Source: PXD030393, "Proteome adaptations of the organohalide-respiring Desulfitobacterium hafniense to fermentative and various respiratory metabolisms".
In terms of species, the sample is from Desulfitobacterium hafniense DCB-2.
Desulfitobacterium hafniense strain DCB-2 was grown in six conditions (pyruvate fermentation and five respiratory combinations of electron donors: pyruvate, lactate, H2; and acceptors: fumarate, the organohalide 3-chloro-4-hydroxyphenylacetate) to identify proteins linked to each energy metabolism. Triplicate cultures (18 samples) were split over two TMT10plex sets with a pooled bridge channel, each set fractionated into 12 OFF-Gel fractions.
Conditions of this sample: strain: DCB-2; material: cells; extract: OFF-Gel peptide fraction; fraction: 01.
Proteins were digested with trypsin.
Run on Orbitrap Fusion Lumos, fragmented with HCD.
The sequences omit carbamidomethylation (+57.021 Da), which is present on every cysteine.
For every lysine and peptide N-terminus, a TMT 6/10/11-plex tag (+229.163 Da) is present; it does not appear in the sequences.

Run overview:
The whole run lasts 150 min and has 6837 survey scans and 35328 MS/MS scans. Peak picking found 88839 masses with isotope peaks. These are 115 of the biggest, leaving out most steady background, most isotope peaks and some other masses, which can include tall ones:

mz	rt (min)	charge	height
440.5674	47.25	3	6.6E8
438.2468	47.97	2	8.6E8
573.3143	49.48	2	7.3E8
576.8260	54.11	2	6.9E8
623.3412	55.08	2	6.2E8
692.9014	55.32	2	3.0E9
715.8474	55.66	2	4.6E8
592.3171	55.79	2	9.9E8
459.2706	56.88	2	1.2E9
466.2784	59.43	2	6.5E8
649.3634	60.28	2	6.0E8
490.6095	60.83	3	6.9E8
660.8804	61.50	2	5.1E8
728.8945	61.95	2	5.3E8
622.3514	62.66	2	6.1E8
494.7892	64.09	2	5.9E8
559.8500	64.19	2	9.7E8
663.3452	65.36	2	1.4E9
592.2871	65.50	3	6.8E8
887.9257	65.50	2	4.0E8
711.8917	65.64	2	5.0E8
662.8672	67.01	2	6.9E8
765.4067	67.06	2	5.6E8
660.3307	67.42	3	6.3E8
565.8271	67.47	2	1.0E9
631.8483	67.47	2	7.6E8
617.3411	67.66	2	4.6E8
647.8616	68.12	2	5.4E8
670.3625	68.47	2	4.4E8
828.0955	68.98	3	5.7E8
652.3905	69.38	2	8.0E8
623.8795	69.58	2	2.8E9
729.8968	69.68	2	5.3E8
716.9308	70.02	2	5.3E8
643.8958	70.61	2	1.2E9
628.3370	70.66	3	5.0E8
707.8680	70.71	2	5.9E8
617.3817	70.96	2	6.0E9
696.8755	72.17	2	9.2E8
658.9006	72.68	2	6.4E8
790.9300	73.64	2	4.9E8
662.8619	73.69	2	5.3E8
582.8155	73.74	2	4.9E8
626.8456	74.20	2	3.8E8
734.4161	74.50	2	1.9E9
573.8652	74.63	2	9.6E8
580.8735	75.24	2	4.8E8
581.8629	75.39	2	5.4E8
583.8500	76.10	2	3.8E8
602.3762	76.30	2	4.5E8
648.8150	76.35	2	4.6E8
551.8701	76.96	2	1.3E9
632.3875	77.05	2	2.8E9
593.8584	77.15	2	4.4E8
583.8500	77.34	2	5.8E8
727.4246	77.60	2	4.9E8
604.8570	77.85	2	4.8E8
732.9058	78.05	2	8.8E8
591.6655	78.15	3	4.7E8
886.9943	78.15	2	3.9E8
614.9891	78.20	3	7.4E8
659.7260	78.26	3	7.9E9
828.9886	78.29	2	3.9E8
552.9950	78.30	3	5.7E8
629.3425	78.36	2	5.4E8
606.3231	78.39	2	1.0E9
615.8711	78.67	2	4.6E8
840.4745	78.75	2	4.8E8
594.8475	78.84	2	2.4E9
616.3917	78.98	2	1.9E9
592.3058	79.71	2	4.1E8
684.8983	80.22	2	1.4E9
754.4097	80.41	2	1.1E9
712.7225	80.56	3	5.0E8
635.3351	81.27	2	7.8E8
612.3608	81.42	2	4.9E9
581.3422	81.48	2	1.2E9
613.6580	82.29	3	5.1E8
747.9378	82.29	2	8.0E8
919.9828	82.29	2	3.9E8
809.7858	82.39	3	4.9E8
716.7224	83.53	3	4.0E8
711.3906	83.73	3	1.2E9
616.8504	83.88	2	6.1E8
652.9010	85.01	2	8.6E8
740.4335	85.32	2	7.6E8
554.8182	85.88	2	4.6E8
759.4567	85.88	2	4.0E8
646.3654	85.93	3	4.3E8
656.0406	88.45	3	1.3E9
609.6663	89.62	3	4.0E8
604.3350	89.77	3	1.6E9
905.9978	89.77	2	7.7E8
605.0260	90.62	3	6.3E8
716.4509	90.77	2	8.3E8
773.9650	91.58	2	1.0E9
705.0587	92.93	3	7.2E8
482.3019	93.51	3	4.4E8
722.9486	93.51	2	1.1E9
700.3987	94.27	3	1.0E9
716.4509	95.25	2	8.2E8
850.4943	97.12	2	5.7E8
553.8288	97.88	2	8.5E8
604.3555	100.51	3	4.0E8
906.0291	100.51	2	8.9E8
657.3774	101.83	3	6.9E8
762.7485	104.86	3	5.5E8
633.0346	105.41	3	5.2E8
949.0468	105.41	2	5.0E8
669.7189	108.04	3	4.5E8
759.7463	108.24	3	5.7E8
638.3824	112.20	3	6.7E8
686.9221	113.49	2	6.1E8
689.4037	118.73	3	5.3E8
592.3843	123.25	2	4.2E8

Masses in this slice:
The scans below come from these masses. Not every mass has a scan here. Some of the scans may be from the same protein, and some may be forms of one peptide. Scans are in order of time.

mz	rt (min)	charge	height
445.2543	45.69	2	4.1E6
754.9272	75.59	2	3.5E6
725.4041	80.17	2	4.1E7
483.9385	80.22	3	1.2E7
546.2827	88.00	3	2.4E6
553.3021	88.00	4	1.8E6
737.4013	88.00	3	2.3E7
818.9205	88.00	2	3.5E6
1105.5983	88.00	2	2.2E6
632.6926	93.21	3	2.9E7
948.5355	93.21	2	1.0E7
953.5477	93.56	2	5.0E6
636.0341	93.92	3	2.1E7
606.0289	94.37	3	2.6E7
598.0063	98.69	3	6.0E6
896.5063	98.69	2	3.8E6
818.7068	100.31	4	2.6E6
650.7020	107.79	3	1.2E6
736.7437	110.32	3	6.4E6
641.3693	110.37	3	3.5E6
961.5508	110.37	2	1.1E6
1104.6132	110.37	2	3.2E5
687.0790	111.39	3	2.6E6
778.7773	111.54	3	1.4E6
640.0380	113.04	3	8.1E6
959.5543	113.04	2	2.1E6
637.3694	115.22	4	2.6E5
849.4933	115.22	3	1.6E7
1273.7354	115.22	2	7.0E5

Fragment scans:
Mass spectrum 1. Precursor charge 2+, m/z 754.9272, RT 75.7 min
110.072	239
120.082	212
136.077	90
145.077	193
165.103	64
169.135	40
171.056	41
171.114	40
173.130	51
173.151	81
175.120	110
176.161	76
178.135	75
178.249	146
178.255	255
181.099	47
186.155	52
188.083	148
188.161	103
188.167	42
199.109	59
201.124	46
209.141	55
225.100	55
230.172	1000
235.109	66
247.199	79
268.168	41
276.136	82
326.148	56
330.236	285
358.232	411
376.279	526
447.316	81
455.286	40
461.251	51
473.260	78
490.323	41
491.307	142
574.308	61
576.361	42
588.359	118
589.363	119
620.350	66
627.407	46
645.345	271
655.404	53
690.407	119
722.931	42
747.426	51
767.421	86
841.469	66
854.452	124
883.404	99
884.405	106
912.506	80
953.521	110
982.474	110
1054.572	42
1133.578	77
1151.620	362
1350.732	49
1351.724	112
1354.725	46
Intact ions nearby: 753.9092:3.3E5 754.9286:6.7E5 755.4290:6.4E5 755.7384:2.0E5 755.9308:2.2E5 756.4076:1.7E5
Shortlist: {"QPTVSFEDK": 0.99}
From: RNA binding S1 domain protein (Dhaf_0142, B8FZC7)
Fragment assignments: immonium F = 120.082; tag ion = 230.172; a1 = 330.236; b1 = 358.232; y1 = 376.279; b2 = 455.286; y2 = 491.307; y3 = 620.350; a4 = 627.407; b4 = 655.404; y4 = 767.421; y5 = 854.452; y6 = 953.521; y7 = 1054.572; b8 = 1133.578; y8 = 1151.620

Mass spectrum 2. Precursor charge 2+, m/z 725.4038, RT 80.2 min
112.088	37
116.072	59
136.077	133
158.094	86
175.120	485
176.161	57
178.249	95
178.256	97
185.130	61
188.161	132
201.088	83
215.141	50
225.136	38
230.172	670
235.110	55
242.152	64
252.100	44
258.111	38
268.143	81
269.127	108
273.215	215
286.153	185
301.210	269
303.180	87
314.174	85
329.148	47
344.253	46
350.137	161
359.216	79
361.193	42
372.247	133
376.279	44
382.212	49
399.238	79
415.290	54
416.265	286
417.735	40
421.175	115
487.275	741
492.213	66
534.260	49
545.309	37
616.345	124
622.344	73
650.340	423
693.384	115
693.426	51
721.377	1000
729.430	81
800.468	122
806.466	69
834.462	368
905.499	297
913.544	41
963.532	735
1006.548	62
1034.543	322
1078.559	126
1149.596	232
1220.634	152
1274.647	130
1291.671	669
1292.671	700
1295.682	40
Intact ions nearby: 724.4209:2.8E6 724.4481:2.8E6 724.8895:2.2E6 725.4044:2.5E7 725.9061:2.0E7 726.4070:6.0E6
Shortlist: {"AADYAIAEIQR": 0.99}
From: 60 kDa chaperonin (Dhaf_0735, B8FW13)
Fragment assignments: immonium R-NH3 = 112.088; immonium Y = 136.077; y1-NH3 = 158.094; y1 = 175.120; int AI = 185.130; int AE = 201.088; tag ion = 230.172; int YA = 235.110; int IQ = 242.152; a1 = 273.215; y2-NH3 = 286.153; b1 = 301.210; y2 = 303.180; int IAE = 314.174; a2 = 344.253; int ADY = 350.137; b2 = 372.247; y3-NH3 = 399.238; y3 = 416.265; int ADYA = 421.175; b3 = 487.275; y4 = 545.309; y5 = 616.345; a4 = 622.344; b4 = 650.340; a5 = 693.384; b5 = 721.377; y6 = 729.430; y7 = 800.468; a6 = 806.466; b6 = 834.462; b7 = 905.499; y8 = 963.532; a8 = 1006.548; b8 = 1034.543; y9 = 1078.559; y10 = 1149.596

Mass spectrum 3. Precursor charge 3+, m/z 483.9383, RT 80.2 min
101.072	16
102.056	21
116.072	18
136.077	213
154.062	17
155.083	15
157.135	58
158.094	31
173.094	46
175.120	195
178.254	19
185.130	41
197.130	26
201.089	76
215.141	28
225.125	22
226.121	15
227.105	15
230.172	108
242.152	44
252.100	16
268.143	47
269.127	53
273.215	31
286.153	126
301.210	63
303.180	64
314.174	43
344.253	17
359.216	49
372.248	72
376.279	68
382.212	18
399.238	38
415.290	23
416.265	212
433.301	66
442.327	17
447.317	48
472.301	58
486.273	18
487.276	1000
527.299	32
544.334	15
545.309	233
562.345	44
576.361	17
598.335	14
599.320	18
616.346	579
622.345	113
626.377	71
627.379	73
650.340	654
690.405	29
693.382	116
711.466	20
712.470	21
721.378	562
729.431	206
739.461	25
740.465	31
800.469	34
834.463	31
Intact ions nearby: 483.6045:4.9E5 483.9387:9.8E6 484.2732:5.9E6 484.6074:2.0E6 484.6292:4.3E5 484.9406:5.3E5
Same neutral mass as scan 2, in a different charge state and at about the same time. Shared peaks include that scan's b6, y1, y2, y3, y4, y5, y6 and y7.
Shortlist: {"AADYAIAEIQR": 0.99}
From: 60 kDa chaperonin (Dhaf_0735, B8FW13)
Fragment assignments: immonium Q = 101.072; immonium E = 102.056; immonium Y = 136.077; int AI-CO = 157.135; y1-NH3 = 158.094; int AE-CO = 173.094; y1 = 175.120; int AI = 185.130; int AE = 201.089; tag ion = 230.172; int IQ = 242.152; a1 = 273.215; y2-NH3 = 286.153; b1 = 301.210; y2 = 303.180; int IAE = 314.174; a2 = 344.253; b2 = 372.248; y3-NH3 = 399.238; y3 = 416.265; b3 = 487.276; y4-H2O = 527.299; y4 = 545.309; y5-H2O = 598.335; y5-NH3 = 599.320; y5 = 616.346; a4 = 622.345; b4 = 650.340; a5 = 693.382; b5 = 721.378; y6 = 729.431; y7 = 800.469; b6 = 834.463

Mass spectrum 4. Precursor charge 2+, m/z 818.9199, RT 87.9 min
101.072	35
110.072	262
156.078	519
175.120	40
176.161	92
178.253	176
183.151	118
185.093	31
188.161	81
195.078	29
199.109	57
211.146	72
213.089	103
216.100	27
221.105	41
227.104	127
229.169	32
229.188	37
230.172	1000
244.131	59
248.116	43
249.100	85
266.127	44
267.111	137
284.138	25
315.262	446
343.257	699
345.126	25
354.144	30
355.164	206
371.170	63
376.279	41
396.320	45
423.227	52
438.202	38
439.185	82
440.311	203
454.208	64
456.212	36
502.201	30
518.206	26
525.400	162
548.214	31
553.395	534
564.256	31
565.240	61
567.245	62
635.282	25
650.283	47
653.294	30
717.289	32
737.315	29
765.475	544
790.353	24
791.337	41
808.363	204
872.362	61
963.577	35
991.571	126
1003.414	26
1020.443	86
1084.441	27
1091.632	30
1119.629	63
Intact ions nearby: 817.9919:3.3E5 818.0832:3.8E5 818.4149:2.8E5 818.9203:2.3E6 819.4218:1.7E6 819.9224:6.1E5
Shortlist: {"LPIPDPEQM[+15.9949]SQH": 0.99}
From: Reductive dehalogenase (Dhaf_0711, B8FVY9)
Fragment assignments: immonium Q = 101.072; immonium H = 110.072; y1 = 156.078; int PI-CO = 183.151; int PD-CO = 185.093; int PE-CO = 199.109; int PI = 211.146; int PD = 213.089; int SQ = 216.100; int PE = 227.104; tag ion = 230.172; y2-H2O = 266.127; y2-NH3 = 267.111; y2 = 284.138; a1 = 315.262; b1 = 343.257; y3-NH3 = 354.144; int PEQ = 355.164; y3 = 371.170; int PIPD = 423.227; int PDPE = 439.185; b2 = 440.311; y4-CH4SO = 454.208; int PEQM[+15.9949] = 502.201; y4 = 518.206; a3 = 525.400; b3 = 553.395; int PDPEQ = 567.245; int PEQM[+15.9949]SQ = 717.289; b5 = 765.475; y7-CH4SO = 808.363; y7 = 872.362; a7 = 963.577; b7 = 991.571; y9-CH4SO = 1020.443; y9 = 1084.441; a8 = 1091.632; b8 = 1119.629

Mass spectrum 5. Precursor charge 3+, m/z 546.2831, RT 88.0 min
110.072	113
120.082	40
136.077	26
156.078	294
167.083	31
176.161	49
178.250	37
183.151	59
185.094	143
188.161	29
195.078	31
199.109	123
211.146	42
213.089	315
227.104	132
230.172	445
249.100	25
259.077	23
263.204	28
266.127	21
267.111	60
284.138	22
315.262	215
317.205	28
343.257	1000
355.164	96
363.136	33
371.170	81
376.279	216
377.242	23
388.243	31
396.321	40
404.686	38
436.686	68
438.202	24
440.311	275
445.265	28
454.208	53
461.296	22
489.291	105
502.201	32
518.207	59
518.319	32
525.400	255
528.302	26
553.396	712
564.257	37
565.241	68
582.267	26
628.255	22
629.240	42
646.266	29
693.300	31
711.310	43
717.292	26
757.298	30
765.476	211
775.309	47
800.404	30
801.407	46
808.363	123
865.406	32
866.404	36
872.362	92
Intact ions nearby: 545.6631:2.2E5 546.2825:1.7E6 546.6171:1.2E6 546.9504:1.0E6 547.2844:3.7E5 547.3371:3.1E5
Same neutral mass as scan 4, at another charge and at about the same time. Recurring here: scan 4's b2, b3, b5, y1, y2, y3, y4 and y7.
Shortlist: {"LPIPDPEQM[+15.9949]SQH": 0.99}
From: Reductive dehalogenase (Dhaf_0711, B8FVY9)
Fragment assignments: immonium H = 110.072; y1 = 156.078; int PI-CO = 183.151; int PD-CO = 185.094; int PE-CO = 199.109; int PI = 211.146; int PD = 213.089; int PE = 227.104; tag ion = 230.172; y2-H2O = 266.127; y2-NH3 = 267.111; y2 = 284.138; a1 = 315.262; b1 = 343.257; int PEQ = 355.164; int QM[+15.9949]S = 363.136; y3 = 371.170; y7-CH4SO^2+ = 404.686; y7^2+ = 436.686; b2 = 440.311; y4-CH4SO = 454.208; int PEQM[+15.9949] = 502.201; y4 = 518.207; a3 = 525.400; b3 = 553.396; y5-CH4SO = 582.267; y5-H2O = 628.255; y5-NH3 = 629.240; y5 = 646.266; y6-CH4SO = 711.310; int PEQM[+15.9949]SQ = 717.292; y6-H2O = 757.298; b5 = 765.476; y6 = 775.309; y7-CH4SO = 808.363; y7 = 872.362

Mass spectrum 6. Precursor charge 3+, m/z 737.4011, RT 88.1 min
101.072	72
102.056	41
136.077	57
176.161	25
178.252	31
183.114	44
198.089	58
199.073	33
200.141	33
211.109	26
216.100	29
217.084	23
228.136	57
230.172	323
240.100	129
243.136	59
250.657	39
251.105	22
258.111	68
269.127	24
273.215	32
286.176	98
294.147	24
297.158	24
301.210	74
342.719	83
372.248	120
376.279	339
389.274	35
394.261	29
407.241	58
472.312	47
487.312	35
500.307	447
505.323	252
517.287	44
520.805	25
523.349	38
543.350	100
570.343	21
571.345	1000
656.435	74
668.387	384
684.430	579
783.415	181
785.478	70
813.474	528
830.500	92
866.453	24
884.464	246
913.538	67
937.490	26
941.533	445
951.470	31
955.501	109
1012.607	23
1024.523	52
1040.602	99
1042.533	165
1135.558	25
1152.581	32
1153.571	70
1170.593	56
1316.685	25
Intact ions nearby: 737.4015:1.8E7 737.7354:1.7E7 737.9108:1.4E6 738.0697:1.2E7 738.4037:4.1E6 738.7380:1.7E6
Shortlist: {"AAQALEQVQSATDYEK": 0.99}
From: 60 kDa chaperonin (Dhaf_0735, B8FW13)
Fragment assignments: immonium Q = 101.072; immonium E = 102.056; immonium Y = 136.077; int QS-H2O = 198.089; int TD-H2O = 199.073; int QV-CO = 200.141; int QS = 216.100; int TD = 217.084; int QV = 228.136; tag ion = 230.172; int EQ-H2O = 240.100; int LE = 243.136; int EQ = 258.111; a1 = 273.215; b1 = 301.210; b2 = 372.248; y1 = 376.279; a3 = 472.312; y2-H2O = 487.312; b3 = 500.307; y2 = 505.323; a4 = 543.350; b4 = 571.345; a5 = 656.435; y3 = 668.387; b5 = 684.430; y4 = 783.415; a6 = 785.478; b6 = 813.474; y5-H2O = 866.453; y5 = 884.464; a7 = 913.538; y6-H2O = 937.490; b7 = 941.533; y6 = 955.501; a8 = 1012.607; y7-H2O = 1024.523; b8 = 1040.602; y7 = 1042.533; y8-H2O = 1152.581; y8-NH3 = 1153.571; y8 = 1170.593

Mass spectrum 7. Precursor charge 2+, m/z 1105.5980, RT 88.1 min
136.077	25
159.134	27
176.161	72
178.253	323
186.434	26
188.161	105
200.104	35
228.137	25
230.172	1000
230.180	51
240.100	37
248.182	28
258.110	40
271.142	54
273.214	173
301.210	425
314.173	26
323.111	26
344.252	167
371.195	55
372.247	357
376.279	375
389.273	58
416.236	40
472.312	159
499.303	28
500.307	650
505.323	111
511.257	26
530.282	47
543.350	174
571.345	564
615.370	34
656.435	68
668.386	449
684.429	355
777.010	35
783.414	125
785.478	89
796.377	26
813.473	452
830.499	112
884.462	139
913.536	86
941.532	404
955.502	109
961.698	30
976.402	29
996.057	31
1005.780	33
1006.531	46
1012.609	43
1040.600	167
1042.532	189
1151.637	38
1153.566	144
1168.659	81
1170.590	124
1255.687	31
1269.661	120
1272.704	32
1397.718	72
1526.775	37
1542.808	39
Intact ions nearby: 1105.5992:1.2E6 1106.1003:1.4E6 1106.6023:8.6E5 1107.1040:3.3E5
The same neutral mass as scan 6, at another charge and at about the same time. Shared peaks include that scan's y1, y2, y3, y4, y5, y6, y7 and y8.
Shortlist: {"AAQALEQVQSATDYEK": 0.99}
From: 60 kDa chaperonin (Dhaf_0735, B8FW13)
Fragment assignments: immonium Y = 136.077; int AQ = 200.104; int QV = 228.137; tag ion = 230.172; int EQ-H2O = 240.100; int EQ = 258.110; int AQA = 271.142; a1 = 273.214; b1 = 301.210; int ALE = 314.173; a2 = 344.252; int LEQ = 371.195; b2 = 372.247; y1 = 376.279; a3 = 472.312; b3 = 500.307; y2 = 505.323; a4 = 543.350; b4 = 571.345; a5 = 656.435; y3 = 668.386; b5 = 684.429; y4 = 783.414; a6 = 785.478; b6 = 813.473; y5 = 884.462; a7 = 913.536; b7 = 941.532; y6 = 955.502; a8 = 1012.609; b8 = 1040.600; y7 = 1042.532; b9-NH3 = 1151.637; y8-NH3 = 1153.566; b9 = 1168.659; y8 = 1170.590; b10 = 1255.687; y9 = 1269.661; y10 = 1397.718; y11 = 1526.775; b13 = 1542.808

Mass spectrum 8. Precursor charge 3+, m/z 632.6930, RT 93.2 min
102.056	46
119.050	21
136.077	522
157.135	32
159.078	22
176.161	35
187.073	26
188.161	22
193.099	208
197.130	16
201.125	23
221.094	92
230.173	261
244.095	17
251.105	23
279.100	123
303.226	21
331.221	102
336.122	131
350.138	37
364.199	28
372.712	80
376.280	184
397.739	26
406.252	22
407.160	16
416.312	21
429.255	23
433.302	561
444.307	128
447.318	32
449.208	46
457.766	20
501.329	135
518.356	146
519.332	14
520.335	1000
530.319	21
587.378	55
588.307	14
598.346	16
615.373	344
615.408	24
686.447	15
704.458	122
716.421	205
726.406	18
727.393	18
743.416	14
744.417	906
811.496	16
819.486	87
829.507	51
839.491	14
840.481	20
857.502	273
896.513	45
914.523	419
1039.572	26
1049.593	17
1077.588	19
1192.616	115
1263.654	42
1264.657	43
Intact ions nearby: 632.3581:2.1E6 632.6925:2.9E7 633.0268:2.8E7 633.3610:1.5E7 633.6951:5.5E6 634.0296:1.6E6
Shortlist: {"TLGNELGYDALSGK": 0.99}
From: 60 kDa chaperonin (Dhaf_0735, B8FW13)
Fragment assignments: immonium E = 102.056; immonium Y = 136.077; int DA-CO = 159.078; int DA = 187.073; int GY-CO = 193.099; int LS = 201.125; int GY = 221.094; tag ion = 230.173; int NE = 244.095; int YD-CO = 251.105; int YD = 279.100; a1 = 303.226; b1 = 331.221; int GYD = 336.122; int YDA = 350.138; y1 = 376.280; int GYDA = 407.160; a2 = 416.312; y2 = 433.302; b2 = 444.307; int LGYD = 449.208; b3 = 501.329; y3 = 520.335; a4 = 587.378; b4-NH3 = 598.346; b4 = 615.373; y4-H2O = 615.408; y5-H2O = 686.447; y5 = 704.458; a5 = 716.421; b5-H2O = 726.406; b5-NH3 = 727.393; b5 = 744.417; y6 = 819.486; a6 = 829.507; b6-H2O = 839.491; b6-NH3 = 840.481; b6 = 857.502; b7-H2O = 896.513; b7 = 914.523; y8 = 1039.572; a8 = 1049.593; b8 = 1077.588; b9 = 1192.616; b10 = 1263.654; b10 M+1 = 1264.657

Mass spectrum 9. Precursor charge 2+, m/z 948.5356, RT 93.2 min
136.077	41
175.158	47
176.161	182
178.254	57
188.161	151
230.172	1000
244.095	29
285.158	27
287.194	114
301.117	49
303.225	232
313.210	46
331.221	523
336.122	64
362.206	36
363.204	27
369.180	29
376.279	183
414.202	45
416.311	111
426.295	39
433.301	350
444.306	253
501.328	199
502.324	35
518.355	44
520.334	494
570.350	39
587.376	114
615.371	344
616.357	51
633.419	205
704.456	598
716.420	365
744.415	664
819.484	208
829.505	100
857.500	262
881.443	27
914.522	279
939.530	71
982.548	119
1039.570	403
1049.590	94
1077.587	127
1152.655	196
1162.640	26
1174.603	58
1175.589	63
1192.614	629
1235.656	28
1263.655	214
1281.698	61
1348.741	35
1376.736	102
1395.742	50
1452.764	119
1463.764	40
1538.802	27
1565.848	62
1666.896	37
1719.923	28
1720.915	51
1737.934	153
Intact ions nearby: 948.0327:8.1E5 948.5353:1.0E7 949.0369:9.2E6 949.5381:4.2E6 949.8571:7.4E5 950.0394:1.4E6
The same neutral mass as scan 8, in a different charge state and at about the same time. The peaks in common include that scan's b9, b10, y1, y2, y3, y5, y6 and y8.
Shortlist: {"TLGNELGYDALSGK": 0.99}
From: 60 kDa chaperonin (Dhaf_0735, B8FW13)
Fragment assignments: immonium Y = 136.077; tag ion = 230.172; int NE = 244.095; int LGN = 285.158; int GNE = 301.117; a1 = 303.225; b1 = 331.221; int GYD = 336.122; y1 = 376.279; int LGNE = 414.202; a2 = 416.311; b2-H2O = 426.295; y2 = 433.301; b2 = 444.306; b3 = 501.328; y3-H2O = 502.324; y3 = 520.334; a4 = 587.376; b4 = 615.371; y4 = 633.419; y5 = 704.456; a5 = 716.420; b5 = 744.415; y6 = 819.484; a6 = 829.505; b6 = 857.500; b7 = 914.522; precursor-H2O^2+ = 939.530; y7 = 982.548; y8 = 1039.570; a8 = 1049.590; b8 = 1077.587; y9 = 1152.655; b9-H2O = 1174.603; b9-NH3 = 1175.589; b9 = 1192.614; a10 = 1235.656; b10 = 1263.655; y10 = 1281.698; a11 = 1348.741; b11 = 1376.736; y11 = 1395.742; y12 = 1452.764; b12 = 1463.764; y13 = 1565.848

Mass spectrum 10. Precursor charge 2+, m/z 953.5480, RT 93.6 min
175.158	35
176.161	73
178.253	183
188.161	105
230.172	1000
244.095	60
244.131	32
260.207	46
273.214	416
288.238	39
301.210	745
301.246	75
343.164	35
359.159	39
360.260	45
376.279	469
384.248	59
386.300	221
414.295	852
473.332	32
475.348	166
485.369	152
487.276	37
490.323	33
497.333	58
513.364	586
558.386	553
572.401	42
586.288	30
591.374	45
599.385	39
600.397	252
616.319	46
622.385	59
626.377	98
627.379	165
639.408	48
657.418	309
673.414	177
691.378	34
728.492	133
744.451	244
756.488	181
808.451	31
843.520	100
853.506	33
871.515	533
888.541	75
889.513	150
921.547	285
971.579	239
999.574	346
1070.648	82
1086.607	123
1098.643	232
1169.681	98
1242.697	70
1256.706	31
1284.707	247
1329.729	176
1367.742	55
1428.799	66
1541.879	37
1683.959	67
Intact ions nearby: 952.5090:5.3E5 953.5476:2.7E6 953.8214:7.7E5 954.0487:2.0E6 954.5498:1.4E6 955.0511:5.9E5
Shortlist: {"ALVSGVDQVADM[+15.9949]VK": 0.99}
From: 60 kDa chaperonin (Dhaf_0735, B8FW13)
Fragment assignments: tag ion = 230.172; int DQ = 244.095; int VSG = 244.131; a1 = 273.214; b1 = 301.210; int VDQ = 343.164; int SGVD = 359.159; y1 = 376.279; a2 = 386.300; b2 = 414.295; y2 = 475.348; a3 = 485.369; b3 = 513.364; y3-CH4SO = 558.386; a4 = 572.401; b4 = 600.397; y3 = 622.385; b5-H2O = 639.408; b5 = 657.418; y4-CH4SO = 673.414; a6 = 728.492; y5-CH4SO = 744.451; b6 = 756.488; y5 = 808.451; a7 = 843.520; b7-H2O = 853.506; b7 = 871.515; y6-H2O = 889.513; precursor-CH4SO^2+ = 921.547; a8 = 971.579; b8 = 999.574; a9 = 1070.648; y8-CH4SO = 1086.607; b9 = 1098.643; b10 = 1169.681; y10-CH4SO = 1242.697; a11 = 1256.706; b11 = 1284.707; y11-CH4SO = 1329.729; b12-CH4SO = 1367.742; y12-CH4SO = 1428.799; y13-CH4SO = 1541.879

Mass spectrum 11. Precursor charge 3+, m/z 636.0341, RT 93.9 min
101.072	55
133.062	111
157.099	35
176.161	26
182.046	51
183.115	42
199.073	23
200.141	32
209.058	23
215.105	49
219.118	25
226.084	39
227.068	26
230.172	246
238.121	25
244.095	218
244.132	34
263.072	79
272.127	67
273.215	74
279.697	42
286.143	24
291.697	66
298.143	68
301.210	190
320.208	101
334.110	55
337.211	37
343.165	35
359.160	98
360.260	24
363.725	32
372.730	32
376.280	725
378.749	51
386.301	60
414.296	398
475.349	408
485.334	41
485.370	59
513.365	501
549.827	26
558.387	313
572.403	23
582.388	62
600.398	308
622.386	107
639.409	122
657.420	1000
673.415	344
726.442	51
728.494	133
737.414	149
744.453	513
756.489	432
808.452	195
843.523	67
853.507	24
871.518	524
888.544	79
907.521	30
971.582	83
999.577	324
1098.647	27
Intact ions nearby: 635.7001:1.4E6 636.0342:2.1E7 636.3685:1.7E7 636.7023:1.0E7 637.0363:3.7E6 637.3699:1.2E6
Same neutral mass as scan 10, at another charge and at about the same time. The peaks in common include scan 10's b6, b7, b8, b9, y1, y2, y3 and y5.
Shortlist: {"ALVSGVDQVADM[+15.9949]VK": 0.99}
From: 60 kDa chaperonin (Dhaf_0735, B8FW13)
Fragment assignments: immonium Q = 101.072; int GV = 157.099; int VD = 215.105; tag ion = 230.172; int DQ = 244.095; int VSG = 244.132; int DM[+15.9949] = 263.072; int GVD = 272.127; a1 = 273.215; int VAD = 286.143; b1 = 301.210; int ADM[+15.9949] = 334.110; int VDQ = 343.165; int SGVD = 359.160; y1 = 376.280; a2 = 386.301; b2 = 414.296; y2 = 475.349; a3 = 485.370; b3 = 513.365; y3-CH4SO = 558.387; a4 = 572.403; b4-H2O = 582.388; b4 = 600.398; y3 = 622.386; b5-H2O = 639.409; b5 = 657.420; y4-CH4SO = 673.415; a6 = 728.494; y4 = 737.414; y5-CH4SO = 744.453; b6 = 756.489; y5 = 808.452; a7 = 843.523; b7-H2O = 853.507; b7 = 871.518; y6 = 907.521; a8 = 971.582; b8 = 999.577; b9 = 1098.647

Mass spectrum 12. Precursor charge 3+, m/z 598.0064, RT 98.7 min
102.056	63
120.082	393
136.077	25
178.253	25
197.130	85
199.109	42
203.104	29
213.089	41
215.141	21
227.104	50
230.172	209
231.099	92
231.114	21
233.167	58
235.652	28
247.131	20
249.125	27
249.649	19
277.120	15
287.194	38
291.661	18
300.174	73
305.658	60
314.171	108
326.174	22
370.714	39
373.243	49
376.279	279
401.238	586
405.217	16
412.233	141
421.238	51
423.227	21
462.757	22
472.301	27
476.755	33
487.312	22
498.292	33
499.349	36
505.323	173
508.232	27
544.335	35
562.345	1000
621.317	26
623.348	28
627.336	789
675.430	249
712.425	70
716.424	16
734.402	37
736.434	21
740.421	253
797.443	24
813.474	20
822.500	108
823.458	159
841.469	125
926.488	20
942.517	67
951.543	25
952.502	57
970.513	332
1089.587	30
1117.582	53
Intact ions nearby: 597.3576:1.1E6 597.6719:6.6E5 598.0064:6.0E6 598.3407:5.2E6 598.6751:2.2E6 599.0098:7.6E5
Shortlist: {"GNPELTEFLGEK": 0.99}
From: Orn/Lys/Arg decarboxylase major region (Dhaf_0181, B8FZG6)
Fragment assignments: immonium E = 102.056; immonium F = 120.082; int LT-H2O = 197.130; int PE-CO = 199.109; int TE-CO = 203.104; int TE-H2O = 213.089; int LT = 215.141; int PE = 227.104; tag ion = 230.172; int TE = 231.099; int EF-CO = 249.125; int EF = 277.120; b1 = 287.194; a2 = 373.243; y1 = 376.279; b2 = 401.238; y2-H2O = 487.312; b3 = 498.292; y2 = 505.323; y3-H2O = 544.335; y3 = 562.345; b4 = 627.336; y4 = 675.430; a5 = 712.425; b5 = 740.421; a6 = 813.474; y5 = 822.500; b6-H2O = 823.458; b6 = 841.469; a7 = 942.517; y6 = 951.543; b7-H2O = 952.502; b7 = 970.513; a8 = 1089.587; b8 = 1117.582

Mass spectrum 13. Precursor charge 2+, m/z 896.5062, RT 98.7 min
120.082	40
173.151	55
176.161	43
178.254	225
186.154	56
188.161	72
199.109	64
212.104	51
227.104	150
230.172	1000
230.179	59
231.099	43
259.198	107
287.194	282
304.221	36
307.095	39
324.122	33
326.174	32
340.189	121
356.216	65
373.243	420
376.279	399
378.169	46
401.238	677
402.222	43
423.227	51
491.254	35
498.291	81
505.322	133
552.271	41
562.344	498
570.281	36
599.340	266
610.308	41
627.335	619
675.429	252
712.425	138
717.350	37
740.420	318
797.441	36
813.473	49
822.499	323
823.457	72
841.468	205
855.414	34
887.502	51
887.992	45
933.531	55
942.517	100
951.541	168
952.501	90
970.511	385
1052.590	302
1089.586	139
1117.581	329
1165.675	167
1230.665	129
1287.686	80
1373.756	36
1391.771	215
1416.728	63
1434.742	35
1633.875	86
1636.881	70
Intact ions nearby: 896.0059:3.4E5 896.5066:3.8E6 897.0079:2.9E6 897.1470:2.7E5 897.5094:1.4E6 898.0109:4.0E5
Same neutral mass as scan 12, at another charge and at about the same time. The peaks in common include scan 12's b7, b8, y1, y2, y3, y4, y5 and y6.
Shortlist: {"GNPELTEFLGEK": 0.99}
From: Orn/Lys/Arg decarboxylase major region (Dhaf_0181, B8FZG6)
Fragment assignments: immonium F = 120.082; int PE-CO = 199.109; int NP = 212.104; int PE = 227.104; tag ion = 230.172; int TE = 231.099; a1 = 259.198; b1 = 287.194; int PEL = 340.189; a2 = 373.243; y1 = 376.279; int TEF = 378.169; b2 = 401.238; int LTEF = 491.254; b3 = 498.291; y2 = 505.322; y3 = 562.344; int PELTE = 570.281; a4 = 599.340; b4-NH3 = 610.308; b4 = 627.335; y4 = 675.429; a5 = 712.425; int PELTEF = 717.350; b5 = 740.420; a6 = 813.473; y5 = 822.499; b6-H2O = 823.457; b6 = 841.468; precursor-H2O^2+ = 887.502; precursor-NH3^2+ = 887.992; y6-H2O = 933.531; a7 = 942.517; y6 = 951.541; b7-H2O = 952.501; b7 = 970.511; y7 = 1052.590; a8 = 1089.586; b8 = 1117.581; y8 = 1165.675; b9 = 1230.665; b10 = 1287.686; y10-H2O = 1373.756; y10 = 1391.771; b11 = 1416.728

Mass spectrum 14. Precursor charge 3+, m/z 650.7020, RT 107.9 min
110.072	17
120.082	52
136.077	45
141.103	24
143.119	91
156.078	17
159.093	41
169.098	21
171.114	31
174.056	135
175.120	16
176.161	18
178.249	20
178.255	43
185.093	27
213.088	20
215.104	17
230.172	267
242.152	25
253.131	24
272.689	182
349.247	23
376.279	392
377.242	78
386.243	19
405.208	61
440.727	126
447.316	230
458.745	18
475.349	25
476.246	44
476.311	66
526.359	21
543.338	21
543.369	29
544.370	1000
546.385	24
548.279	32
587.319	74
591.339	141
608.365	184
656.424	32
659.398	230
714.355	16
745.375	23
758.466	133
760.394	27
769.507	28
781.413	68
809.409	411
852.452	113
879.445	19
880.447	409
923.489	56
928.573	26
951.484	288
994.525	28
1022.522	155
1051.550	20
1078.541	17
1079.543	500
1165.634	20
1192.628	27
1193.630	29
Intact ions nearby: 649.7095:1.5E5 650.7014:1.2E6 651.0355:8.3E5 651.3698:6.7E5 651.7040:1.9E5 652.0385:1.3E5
Shortlist: {"FVDW[+31.9898]AAAGIVDPAK": 0.90}
From: 60 kDa chaperonin (Dhaf_0735, B8FW13)
Fragment assignments: immonium F = 120.082; int PA-CO = 141.103; int GI-CO = 143.119; immonium W = 159.093; int PA = 169.098; int GI = 171.114; int DP-CO = 185.093; int DP = 213.088; int VD = 215.104; tag ion = 230.172; int AGI = 242.152; y3^2+ = 272.689; a1 = 349.247; y1 = 376.279; b1 = 377.242; y2 = 447.316; b2 = 476.311; y3-H2O = 526.359; y3 = 544.370; b3 = 591.339; y4 = 659.398; y5 = 758.466; a4 = 781.413; b4 = 809.409; a5 = 852.452; b5 = 880.447; a6 = 923.489; y7 = 928.573; b6 = 951.484; a7 = 994.525; b7 = 1022.522; a8 = 1051.550; b8 = 1079.543; b9 = 1192.628; b9 M+1 = 1193.630

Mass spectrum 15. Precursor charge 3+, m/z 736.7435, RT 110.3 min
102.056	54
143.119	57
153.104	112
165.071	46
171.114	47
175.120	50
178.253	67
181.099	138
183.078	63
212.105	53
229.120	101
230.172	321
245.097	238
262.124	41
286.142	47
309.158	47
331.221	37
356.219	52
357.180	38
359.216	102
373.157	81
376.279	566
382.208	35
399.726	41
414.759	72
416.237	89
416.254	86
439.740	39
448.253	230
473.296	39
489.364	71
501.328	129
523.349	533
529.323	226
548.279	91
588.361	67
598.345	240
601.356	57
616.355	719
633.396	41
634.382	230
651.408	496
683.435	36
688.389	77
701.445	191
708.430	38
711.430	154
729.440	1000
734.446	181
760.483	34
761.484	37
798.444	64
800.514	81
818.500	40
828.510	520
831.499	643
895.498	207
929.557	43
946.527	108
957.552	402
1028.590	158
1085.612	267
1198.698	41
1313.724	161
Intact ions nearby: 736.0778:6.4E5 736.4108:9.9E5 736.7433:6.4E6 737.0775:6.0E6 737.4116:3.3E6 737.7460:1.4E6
Shortlist: {"EGLSLVEAGLDPM[+15.9949]QFK": 0.99}
From: 60 kDa chaperonin (Dhaf_0735, B8FW13)
Fragment assignments: immonium E = 102.056; int GL-CO = 143.119; int GL = 171.114; int VE = 229.120; tag ion = 230.172; int PM[+15.9949] = 245.097; int GLD = 286.142; a1 = 331.221; int VEAG = 357.180; b1 = 359.216; int PM[+15.9949]Q = 373.157; y1 = 376.279; y4^2+ = 399.726; b2 = 416.237; y5-CH4SO^2+ = 416.254; y5-NH3^2+ = 439.740; y5^2+ = 448.253; a3 = 501.328; y2 = 523.349; b3 = 529.323; a4 = 588.361; b4-H2O = 598.345; b4 = 616.355; y3-H2O = 633.396; y3-NH3 = 634.382; y3 = 651.408; a5 = 701.445; b5-H2O = 711.430; b5 = 729.440; y4-CH4SO = 734.446; y4 = 798.444; a6 = 800.514; b6 = 828.510; y5-CH4SO = 831.499; y5 = 895.498; a7 = 929.557; y6-CH4SO = 946.527; b7 = 957.552; b8 = 1028.590; b9 = 1085.612; b10 = 1198.698; b11 = 1313.724

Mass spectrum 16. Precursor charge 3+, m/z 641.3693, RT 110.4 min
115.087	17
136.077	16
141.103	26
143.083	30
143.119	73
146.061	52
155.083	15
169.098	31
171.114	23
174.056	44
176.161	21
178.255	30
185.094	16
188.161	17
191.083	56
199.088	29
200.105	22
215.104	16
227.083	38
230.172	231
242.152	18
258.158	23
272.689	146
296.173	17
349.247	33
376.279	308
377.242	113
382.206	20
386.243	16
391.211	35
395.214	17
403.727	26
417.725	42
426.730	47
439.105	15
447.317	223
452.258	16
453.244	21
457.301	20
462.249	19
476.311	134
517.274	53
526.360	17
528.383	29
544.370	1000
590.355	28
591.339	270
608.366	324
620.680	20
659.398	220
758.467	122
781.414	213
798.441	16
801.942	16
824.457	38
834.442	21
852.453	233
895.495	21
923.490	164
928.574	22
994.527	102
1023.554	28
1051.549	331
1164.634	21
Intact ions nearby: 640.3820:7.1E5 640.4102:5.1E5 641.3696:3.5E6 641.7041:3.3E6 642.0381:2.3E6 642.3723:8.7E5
Relative to scan 14, this peptide measures about 28.00 Da lighter. The peaks in common include scan 14's b3, y1, y2, y3, y3^2+, y4, y5 and y7. Moved by the same mass: that scan's b4 to 781.414, b5 to 852.453, b6 to 923.490, b7 to 994.527, b8 to 1051.549.
Shortlist: {"FVDW[+3.9949]AAAGIVDPAK": 0.90}
From: 60 kDa chaperonin (Dhaf_0735, B8FW13)
Fragment assignments: int AA-CO = 115.087; int PA-CO = 141.103; int AA = 143.083; int GI-CO = 143.119; int PA = 169.098; int GI = 171.114; int AAG = 200.105; int VD = 215.104; tag ion = 230.172; int AGI = 242.152; y3^2+ = 272.689; a1 = 349.247; y1 = 376.279; b1 = 377.242; y2 = 447.317; b2 = 476.311; y3-H2O = 526.360; y3 = 544.370; b3 = 591.339; y4 = 659.398; y5 = 758.467; b4 = 781.414; a5 = 824.457; b5-H2O = 834.442; b5 = 852.453; a6 = 895.495; b6 = 923.490; y7 = 928.574; b7 = 994.527; a8 = 1023.554; b8 = 1051.549; b9 = 1164.634

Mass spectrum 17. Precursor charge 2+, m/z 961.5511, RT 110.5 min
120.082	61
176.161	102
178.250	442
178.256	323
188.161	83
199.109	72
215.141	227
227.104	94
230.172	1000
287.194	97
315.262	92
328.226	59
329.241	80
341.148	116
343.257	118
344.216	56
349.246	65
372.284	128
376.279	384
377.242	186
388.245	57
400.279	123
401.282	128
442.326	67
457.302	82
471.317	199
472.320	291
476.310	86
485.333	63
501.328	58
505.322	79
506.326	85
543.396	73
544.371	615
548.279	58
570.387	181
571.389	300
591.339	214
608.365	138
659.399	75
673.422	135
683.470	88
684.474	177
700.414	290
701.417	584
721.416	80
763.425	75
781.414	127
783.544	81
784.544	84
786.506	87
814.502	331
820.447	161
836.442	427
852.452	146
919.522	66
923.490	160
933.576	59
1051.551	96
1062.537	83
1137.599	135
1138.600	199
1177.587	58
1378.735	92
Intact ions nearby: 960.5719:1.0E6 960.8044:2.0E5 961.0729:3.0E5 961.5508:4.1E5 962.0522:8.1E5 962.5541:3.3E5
The same neutral mass as scan 16, at another charge and at about the same time. Recurring here: that scan's b3, b4, b5, b6, b8, y1, y3 and y4.
Shortlist: {"FVDW[+3.9949]AAAGIVDPAK": 0.90}
From: 60 kDa chaperonin (Dhaf_0735, B8FW13)
Fragment assignments: immonium F = 120.082; tag ion = 230.172; a1 = 349.246; y1 = 376.279; b1 = 377.242; b2 = 476.310; y3 = 544.371; b3 = 591.339; y4 = 659.399; b4 = 781.414; b5 = 852.452; b6 = 923.490; b8 = 1051.551; b11 = 1378.735

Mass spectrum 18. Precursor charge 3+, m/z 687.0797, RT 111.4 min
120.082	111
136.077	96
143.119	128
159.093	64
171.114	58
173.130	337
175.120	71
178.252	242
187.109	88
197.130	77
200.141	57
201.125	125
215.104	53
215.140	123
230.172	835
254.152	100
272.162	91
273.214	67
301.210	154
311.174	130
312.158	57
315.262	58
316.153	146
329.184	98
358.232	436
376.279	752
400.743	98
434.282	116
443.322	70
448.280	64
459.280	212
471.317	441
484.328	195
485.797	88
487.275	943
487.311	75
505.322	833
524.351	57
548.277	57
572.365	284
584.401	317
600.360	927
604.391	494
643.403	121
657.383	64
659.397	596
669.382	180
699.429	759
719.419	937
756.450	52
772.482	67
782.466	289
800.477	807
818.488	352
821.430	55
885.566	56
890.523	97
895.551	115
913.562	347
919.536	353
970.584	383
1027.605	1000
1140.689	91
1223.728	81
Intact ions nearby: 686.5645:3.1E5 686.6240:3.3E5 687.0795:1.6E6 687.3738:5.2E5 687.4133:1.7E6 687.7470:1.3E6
Shortlist: {"QIIDTLGGITVDVEK": 0.99}
From: Cell envelope-related transcriptional attenuator (Dhaf_4100, B8FTL7)
Fragment assignments: int LG-CO = 143.119; int LG = 171.114; int TV-CO = 173.130; int VD-CO = 187.109; int TL-H2O = 197.130; int TV = 201.125; int VD = 215.104; int TL = 215.140; tag ion = 230.172; int TLG-H2O = 254.152; int TLG = 272.162; int TVD = 316.153; int TLGG = 329.184; b1 = 358.232; y1 = 376.279; y5-H2O^2+ = 400.743; a2 = 443.322; b2 = 471.317; y2-H2O = 487.311; y2 = 505.322; b3 = 584.401; y3 = 604.391; b4 = 699.429; y4 = 719.419; a5 = 772.482; b5-H2O = 782.466; b5 = 800.477; y5 = 818.488; a6 = 885.566; b6-H2O = 895.551; b6 = 913.562; y6 = 919.536; b7 = 970.584; b8 = 1027.605; b9 = 1140.689; b10-H2O = 1223.728

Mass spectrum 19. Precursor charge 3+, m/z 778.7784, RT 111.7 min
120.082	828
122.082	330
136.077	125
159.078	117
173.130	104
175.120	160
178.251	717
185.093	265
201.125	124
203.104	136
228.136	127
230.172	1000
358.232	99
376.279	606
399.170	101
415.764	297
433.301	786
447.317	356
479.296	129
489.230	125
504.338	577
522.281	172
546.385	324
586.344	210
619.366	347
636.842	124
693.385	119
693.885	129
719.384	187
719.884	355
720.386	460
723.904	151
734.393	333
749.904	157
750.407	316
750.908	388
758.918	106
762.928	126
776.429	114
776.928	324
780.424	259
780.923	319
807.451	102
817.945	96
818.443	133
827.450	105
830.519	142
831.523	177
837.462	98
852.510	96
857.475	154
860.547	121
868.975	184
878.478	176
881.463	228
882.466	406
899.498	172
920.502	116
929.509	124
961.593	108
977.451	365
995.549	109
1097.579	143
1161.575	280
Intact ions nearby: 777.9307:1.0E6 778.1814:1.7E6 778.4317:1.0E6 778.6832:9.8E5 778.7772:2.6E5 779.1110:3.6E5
Shortlist: {"QDIM[+15.9949]EDLAIVTGGTVVAK": 0.99}
From: 60 kDa chaperonin (Dhaf_0735, B8FW13)
Fragment assignments: tag ion = 230.172; b1 = 358.232; y1 = 376.279; y2 = 447.317; y3 = 546.385; b3 = 586.344; y7 = 860.547; y8 = 961.593; b6 = 977.451; b8-CH4SO = 1097.579; b8 = 1161.575

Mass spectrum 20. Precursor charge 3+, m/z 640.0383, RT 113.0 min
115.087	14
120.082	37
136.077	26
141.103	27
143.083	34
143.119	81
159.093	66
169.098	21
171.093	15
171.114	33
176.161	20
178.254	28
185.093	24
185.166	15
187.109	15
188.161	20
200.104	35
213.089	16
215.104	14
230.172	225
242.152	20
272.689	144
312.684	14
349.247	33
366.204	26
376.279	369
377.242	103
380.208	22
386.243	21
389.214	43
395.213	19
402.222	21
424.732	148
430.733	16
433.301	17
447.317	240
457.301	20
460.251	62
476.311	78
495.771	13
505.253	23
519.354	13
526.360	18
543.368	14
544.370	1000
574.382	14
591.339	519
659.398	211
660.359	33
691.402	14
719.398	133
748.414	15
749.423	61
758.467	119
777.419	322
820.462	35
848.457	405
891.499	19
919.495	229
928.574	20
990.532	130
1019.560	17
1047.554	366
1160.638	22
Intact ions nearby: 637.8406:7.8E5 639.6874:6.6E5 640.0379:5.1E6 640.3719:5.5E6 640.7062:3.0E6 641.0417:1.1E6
Against scan 16, the neutral mass is about 3.99 Da lighter. Recurring here: scan 16's b3, y1, y2, y3, y3^2+, y4, y5 and y7. Moved by the same mass: that scan's b4 to 777.419, b5 to 848.457, b6 to 919.495, b7 to 990.532, b8 to 1047.554.
Shortlist: {"FVDWAAAGIVDPAK": 0.99}
From: 60 kDa chaperonin (Dhaf_0735, B8FW13)
Fragment assignments: int AA-CO = 115.087; immonium F = 120.082; int PA-CO = 141.103; int AA = 143.083; int GI-CO = 143.119; immonium W = 159.093; int PA = 169.098; int GI = 171.114; int DP-CO = 185.093; int VD-CO = 187.109; int AAG = 200.104; int DP = 213.089; int VD = 215.104; tag ion = 230.172; int AGI = 242.152; y3^2+ = 272.689; a1 = 349.247; y1 = 376.279; b1 = 377.242; y2 = 447.317; b2 = 476.311; y3-H2O = 526.360; y3 = 544.370; b3 = 591.339; y4 = 659.398; a4 = 749.423; y5 = 758.467; b4 = 777.419; a5 = 820.462; b5 = 848.457; a6 = 891.499; b6 = 919.495; y7 = 928.574; b7 = 990.532; a8 = 1019.560; b8 = 1047.554; b9 = 1160.638

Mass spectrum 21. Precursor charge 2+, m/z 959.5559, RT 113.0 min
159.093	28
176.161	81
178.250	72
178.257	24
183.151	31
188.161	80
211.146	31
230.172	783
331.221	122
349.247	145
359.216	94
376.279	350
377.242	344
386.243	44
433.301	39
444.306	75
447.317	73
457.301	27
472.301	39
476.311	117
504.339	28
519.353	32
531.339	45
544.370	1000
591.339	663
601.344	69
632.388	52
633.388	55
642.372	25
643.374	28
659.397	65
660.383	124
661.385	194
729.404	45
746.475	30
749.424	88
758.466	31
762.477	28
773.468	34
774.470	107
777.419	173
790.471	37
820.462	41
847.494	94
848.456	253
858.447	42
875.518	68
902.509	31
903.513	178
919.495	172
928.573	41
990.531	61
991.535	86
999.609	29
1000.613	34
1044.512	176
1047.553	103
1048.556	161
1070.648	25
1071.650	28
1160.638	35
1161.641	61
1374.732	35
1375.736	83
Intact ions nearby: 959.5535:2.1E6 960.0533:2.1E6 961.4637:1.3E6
Same neutral mass as scan 20, in a different charge state and at about the same time. Recurring here: scan 20's b8, b9, y1, y2, y3, y4, y5 and y7.
Shortlist: {"FVDWAAAGIVDPAK": 0.99}
From: 60 kDa chaperonin (Dhaf_0735, B8FW13)
Fragment assignments: immonium W = 159.093; tag ion = 230.172; a1 = 349.247; y1 = 376.279; b1 = 377.242; y2 = 447.317; b2 = 476.311; y3 = 544.370; b3 = 591.339; y4-NH3 = 642.372; y4 = 659.397; a4 = 749.424; y5 = 758.466; b4 = 777.419; a5 = 820.462; b5 = 848.456; b6 = 919.495; y7 = 928.573; b7 = 990.531; y8 = 999.609; y8 M+1 = 1000.613; b8 = 1047.553; y9 = 1070.648; y9 M+1 = 1071.650; b9 = 1160.638; b11 = 1374.732

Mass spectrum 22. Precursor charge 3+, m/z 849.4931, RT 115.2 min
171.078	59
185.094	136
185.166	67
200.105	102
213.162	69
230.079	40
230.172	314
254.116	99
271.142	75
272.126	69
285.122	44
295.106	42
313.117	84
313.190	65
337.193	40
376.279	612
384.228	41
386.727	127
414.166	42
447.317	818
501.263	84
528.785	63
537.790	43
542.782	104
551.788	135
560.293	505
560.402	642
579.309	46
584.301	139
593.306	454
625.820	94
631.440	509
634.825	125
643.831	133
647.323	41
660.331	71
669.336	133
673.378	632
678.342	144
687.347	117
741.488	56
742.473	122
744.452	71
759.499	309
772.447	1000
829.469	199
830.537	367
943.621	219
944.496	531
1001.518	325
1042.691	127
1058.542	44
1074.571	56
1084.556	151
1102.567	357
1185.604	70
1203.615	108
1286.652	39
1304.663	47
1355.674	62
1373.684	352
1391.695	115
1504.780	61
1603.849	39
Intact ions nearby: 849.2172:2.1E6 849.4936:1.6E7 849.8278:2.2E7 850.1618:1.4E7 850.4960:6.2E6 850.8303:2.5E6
Shortlist: {"TNDLVGDGTTTSIVLAQALAK": 0.99}
From: 60 kDa chaperonin (Dhaf_0735, B8FW13)
Fragment assignments: int LV-CO = 185.166; int AQ = 200.105; int LV = 213.162; int ND = 230.079; tag ion = 230.172; int AQA = 271.142; int VGD = 272.126; int LAQ = 313.190; y1 = 376.279; int LAQA = 384.228; y2 = 447.317; b3 = 560.293; y3 = 560.402; y4 = 631.440; b4 = 673.378; y5-NH3 = 742.473; a5 = 744.452; y5 = 759.499; b5 = 772.447; b6 = 829.469; y6 = 830.537; y7 = 943.621; b7 = 944.496; b8 = 1001.518; y8 = 1042.691; a9 = 1074.571; b9-H2O = 1084.556; b9 = 1102.567; b10-H2O = 1185.604; b10 = 1203.615; b11-H2O = 1286.652; b11 = 1304.663; b12-H2O = 1373.684; b12 = 1391.695; b13 = 1504.780; b14 = 1603.849

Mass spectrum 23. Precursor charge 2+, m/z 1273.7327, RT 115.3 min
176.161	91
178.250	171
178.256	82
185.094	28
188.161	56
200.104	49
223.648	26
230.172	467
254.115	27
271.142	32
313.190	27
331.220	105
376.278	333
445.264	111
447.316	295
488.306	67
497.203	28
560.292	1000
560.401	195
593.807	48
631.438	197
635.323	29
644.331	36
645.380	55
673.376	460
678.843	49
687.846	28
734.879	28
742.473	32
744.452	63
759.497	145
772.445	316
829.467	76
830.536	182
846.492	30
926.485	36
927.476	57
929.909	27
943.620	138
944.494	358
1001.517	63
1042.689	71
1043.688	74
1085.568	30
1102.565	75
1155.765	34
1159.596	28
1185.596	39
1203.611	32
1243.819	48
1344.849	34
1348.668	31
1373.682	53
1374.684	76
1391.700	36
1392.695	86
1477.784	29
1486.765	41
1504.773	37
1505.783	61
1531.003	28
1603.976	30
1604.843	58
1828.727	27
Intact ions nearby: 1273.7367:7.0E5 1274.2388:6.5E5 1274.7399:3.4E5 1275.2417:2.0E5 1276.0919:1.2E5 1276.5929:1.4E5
Same neutral mass as scan 22, at another charge and at about the same time. The peaks in common include scan 22's y1, y2, y3, y4, y5, y6, y7 and y8.
Shortlist: {"TNDLVGDGTTTSIVLAQALAK": 0.99}
From: 60 kDa chaperonin (Dhaf_0735, B8FW13)
Fragment assignments: int AQ = 200.104; tag ion = 230.172; int AQA = 271.142; int LAQ = 313.190; b1 = 331.220; y1 = 376.278; b2 = 445.264; y2 = 447.316; b3 = 560.292; y3 = 560.401; y4 = 631.438; a4 = 645.380; b4 = 673.376; y5-NH3 = 742.473; a5 = 744.452; y5 = 759.497; b5 = 772.445; b6 = 829.467; y6 = 830.536; b7-H2O = 926.485; b7-NH3 = 927.476; y7 = 943.620; b7 = 944.494; b8 = 1001.517; y8 = 1042.689; y8 M+1 = 1043.688; b9 = 1102.565; y9 = 1155.765; b10-H2O = 1185.596; b10 = 1203.611; b12-H2O = 1373.682; b12-H2O M+1 = 1374.684; b12 = 1391.700; b13-H2O = 1486.765; b13 = 1504.773; b13 M+1 = 1505.783

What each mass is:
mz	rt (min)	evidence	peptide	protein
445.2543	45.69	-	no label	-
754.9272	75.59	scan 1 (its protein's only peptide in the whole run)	QPTVSFEDK	RNA binding S1 domain protein (B8FZC7) (rests on one peptide)
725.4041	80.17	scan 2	AADYAIAEIQR	60 kDa chaperonin (B8FW13)
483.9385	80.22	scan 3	AADYAIAEIQR	60 kDa chaperonin (B8FW13)
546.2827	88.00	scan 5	LPIPDPEQM[+15.9949]SQH	Reductive dehalogenase (B8FVY9)
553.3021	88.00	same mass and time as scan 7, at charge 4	AAQALEQVQSATDYEK	60 kDa chaperonin (B8FW13)
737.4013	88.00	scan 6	AAQALEQVQSATDYEK	60 kDa chaperonin (B8FW13)
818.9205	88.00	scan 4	LPIPDPEQM[+15.9949]SQH	Reductive dehalogenase (B8FVY9)
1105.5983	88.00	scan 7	AAQALEQVQSATDYEK	60 kDa chaperonin (B8FW13)
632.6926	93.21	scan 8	TLGNELGYDALSGK	60 kDa chaperonin (B8FW13)
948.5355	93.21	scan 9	TLGNELGYDALSGK	60 kDa chaperonin (B8FW13)
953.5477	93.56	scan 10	ALVSGVDQVADM[+15.9949]VK	60 kDa chaperonin (B8FW13)
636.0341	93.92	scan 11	ALVSGVDQVADM[+15.9949]VK	60 kDa chaperonin (B8FW13)
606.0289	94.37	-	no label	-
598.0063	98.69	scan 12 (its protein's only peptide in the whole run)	GNPELTEFLGEK	Orn/Lys/Arg decarboxylase major region (B8FZG6) (rests on one peptide)
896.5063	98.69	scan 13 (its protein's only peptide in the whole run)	GNPELTEFLGEK	Orn/Lys/Arg decarboxylase major region (B8FZG6) (rests on one peptide)
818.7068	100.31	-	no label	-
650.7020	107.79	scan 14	FVDW[+31.9898]AAAGIVDPAK	60 kDa chaperonin (B8FW13)
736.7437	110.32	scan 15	EGLSLVEAGLDPM[+15.9949]QFK	60 kDa chaperonin (B8FW13)
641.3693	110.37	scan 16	FVDW[+3.9949]AAAGIVDPAK	60 kDa chaperonin (B8FW13)
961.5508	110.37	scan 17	FVDW[+3.9949]AAAGIVDPAK	60 kDa chaperonin (B8FW13)
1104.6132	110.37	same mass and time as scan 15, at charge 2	EGLSLVEAGLDPM[+15.9949]QFK	60 kDa chaperonin (B8FW13)
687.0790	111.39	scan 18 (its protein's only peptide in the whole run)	QIIDTLGGITVDVEK	Cell envelope-related transcriptional attenuator (B8FTL7) (rests on one peptide)
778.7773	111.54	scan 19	QDIM[+15.9949]EDLAIVTGGTVVAK	60 kDa chaperonin (B8FW13)
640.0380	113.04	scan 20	FVDWAAAGIVDPAK	60 kDa chaperonin (B8FW13)
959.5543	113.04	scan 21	FVDWAAAGIVDPAK	60 kDa chaperonin (B8FW13)
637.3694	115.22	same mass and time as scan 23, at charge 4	TNDLVGDGTTTSIVLAQALAK	60 kDa chaperonin (B8FW13)
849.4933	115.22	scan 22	TNDLVGDGTTTSIVLAQALAK	60 kDa chaperonin (B8FW13)
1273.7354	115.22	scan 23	TNDLVGDGTTTSIVLAQALAK	60 kDa chaperonin (B8FW13)

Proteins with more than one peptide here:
- Scans 2, 3, 6, 7, 8, 9, 10, 11, 14, 15, 16, 17, 19, 20, 21, 22 and 23: 8 peptides of 60 kDa chaperonin (Dhaf_0735, B8FW13). These scans cover residues 6-19, 72-108, 114-124, 276-293, 412-427 and 461-488 of its 515 residues.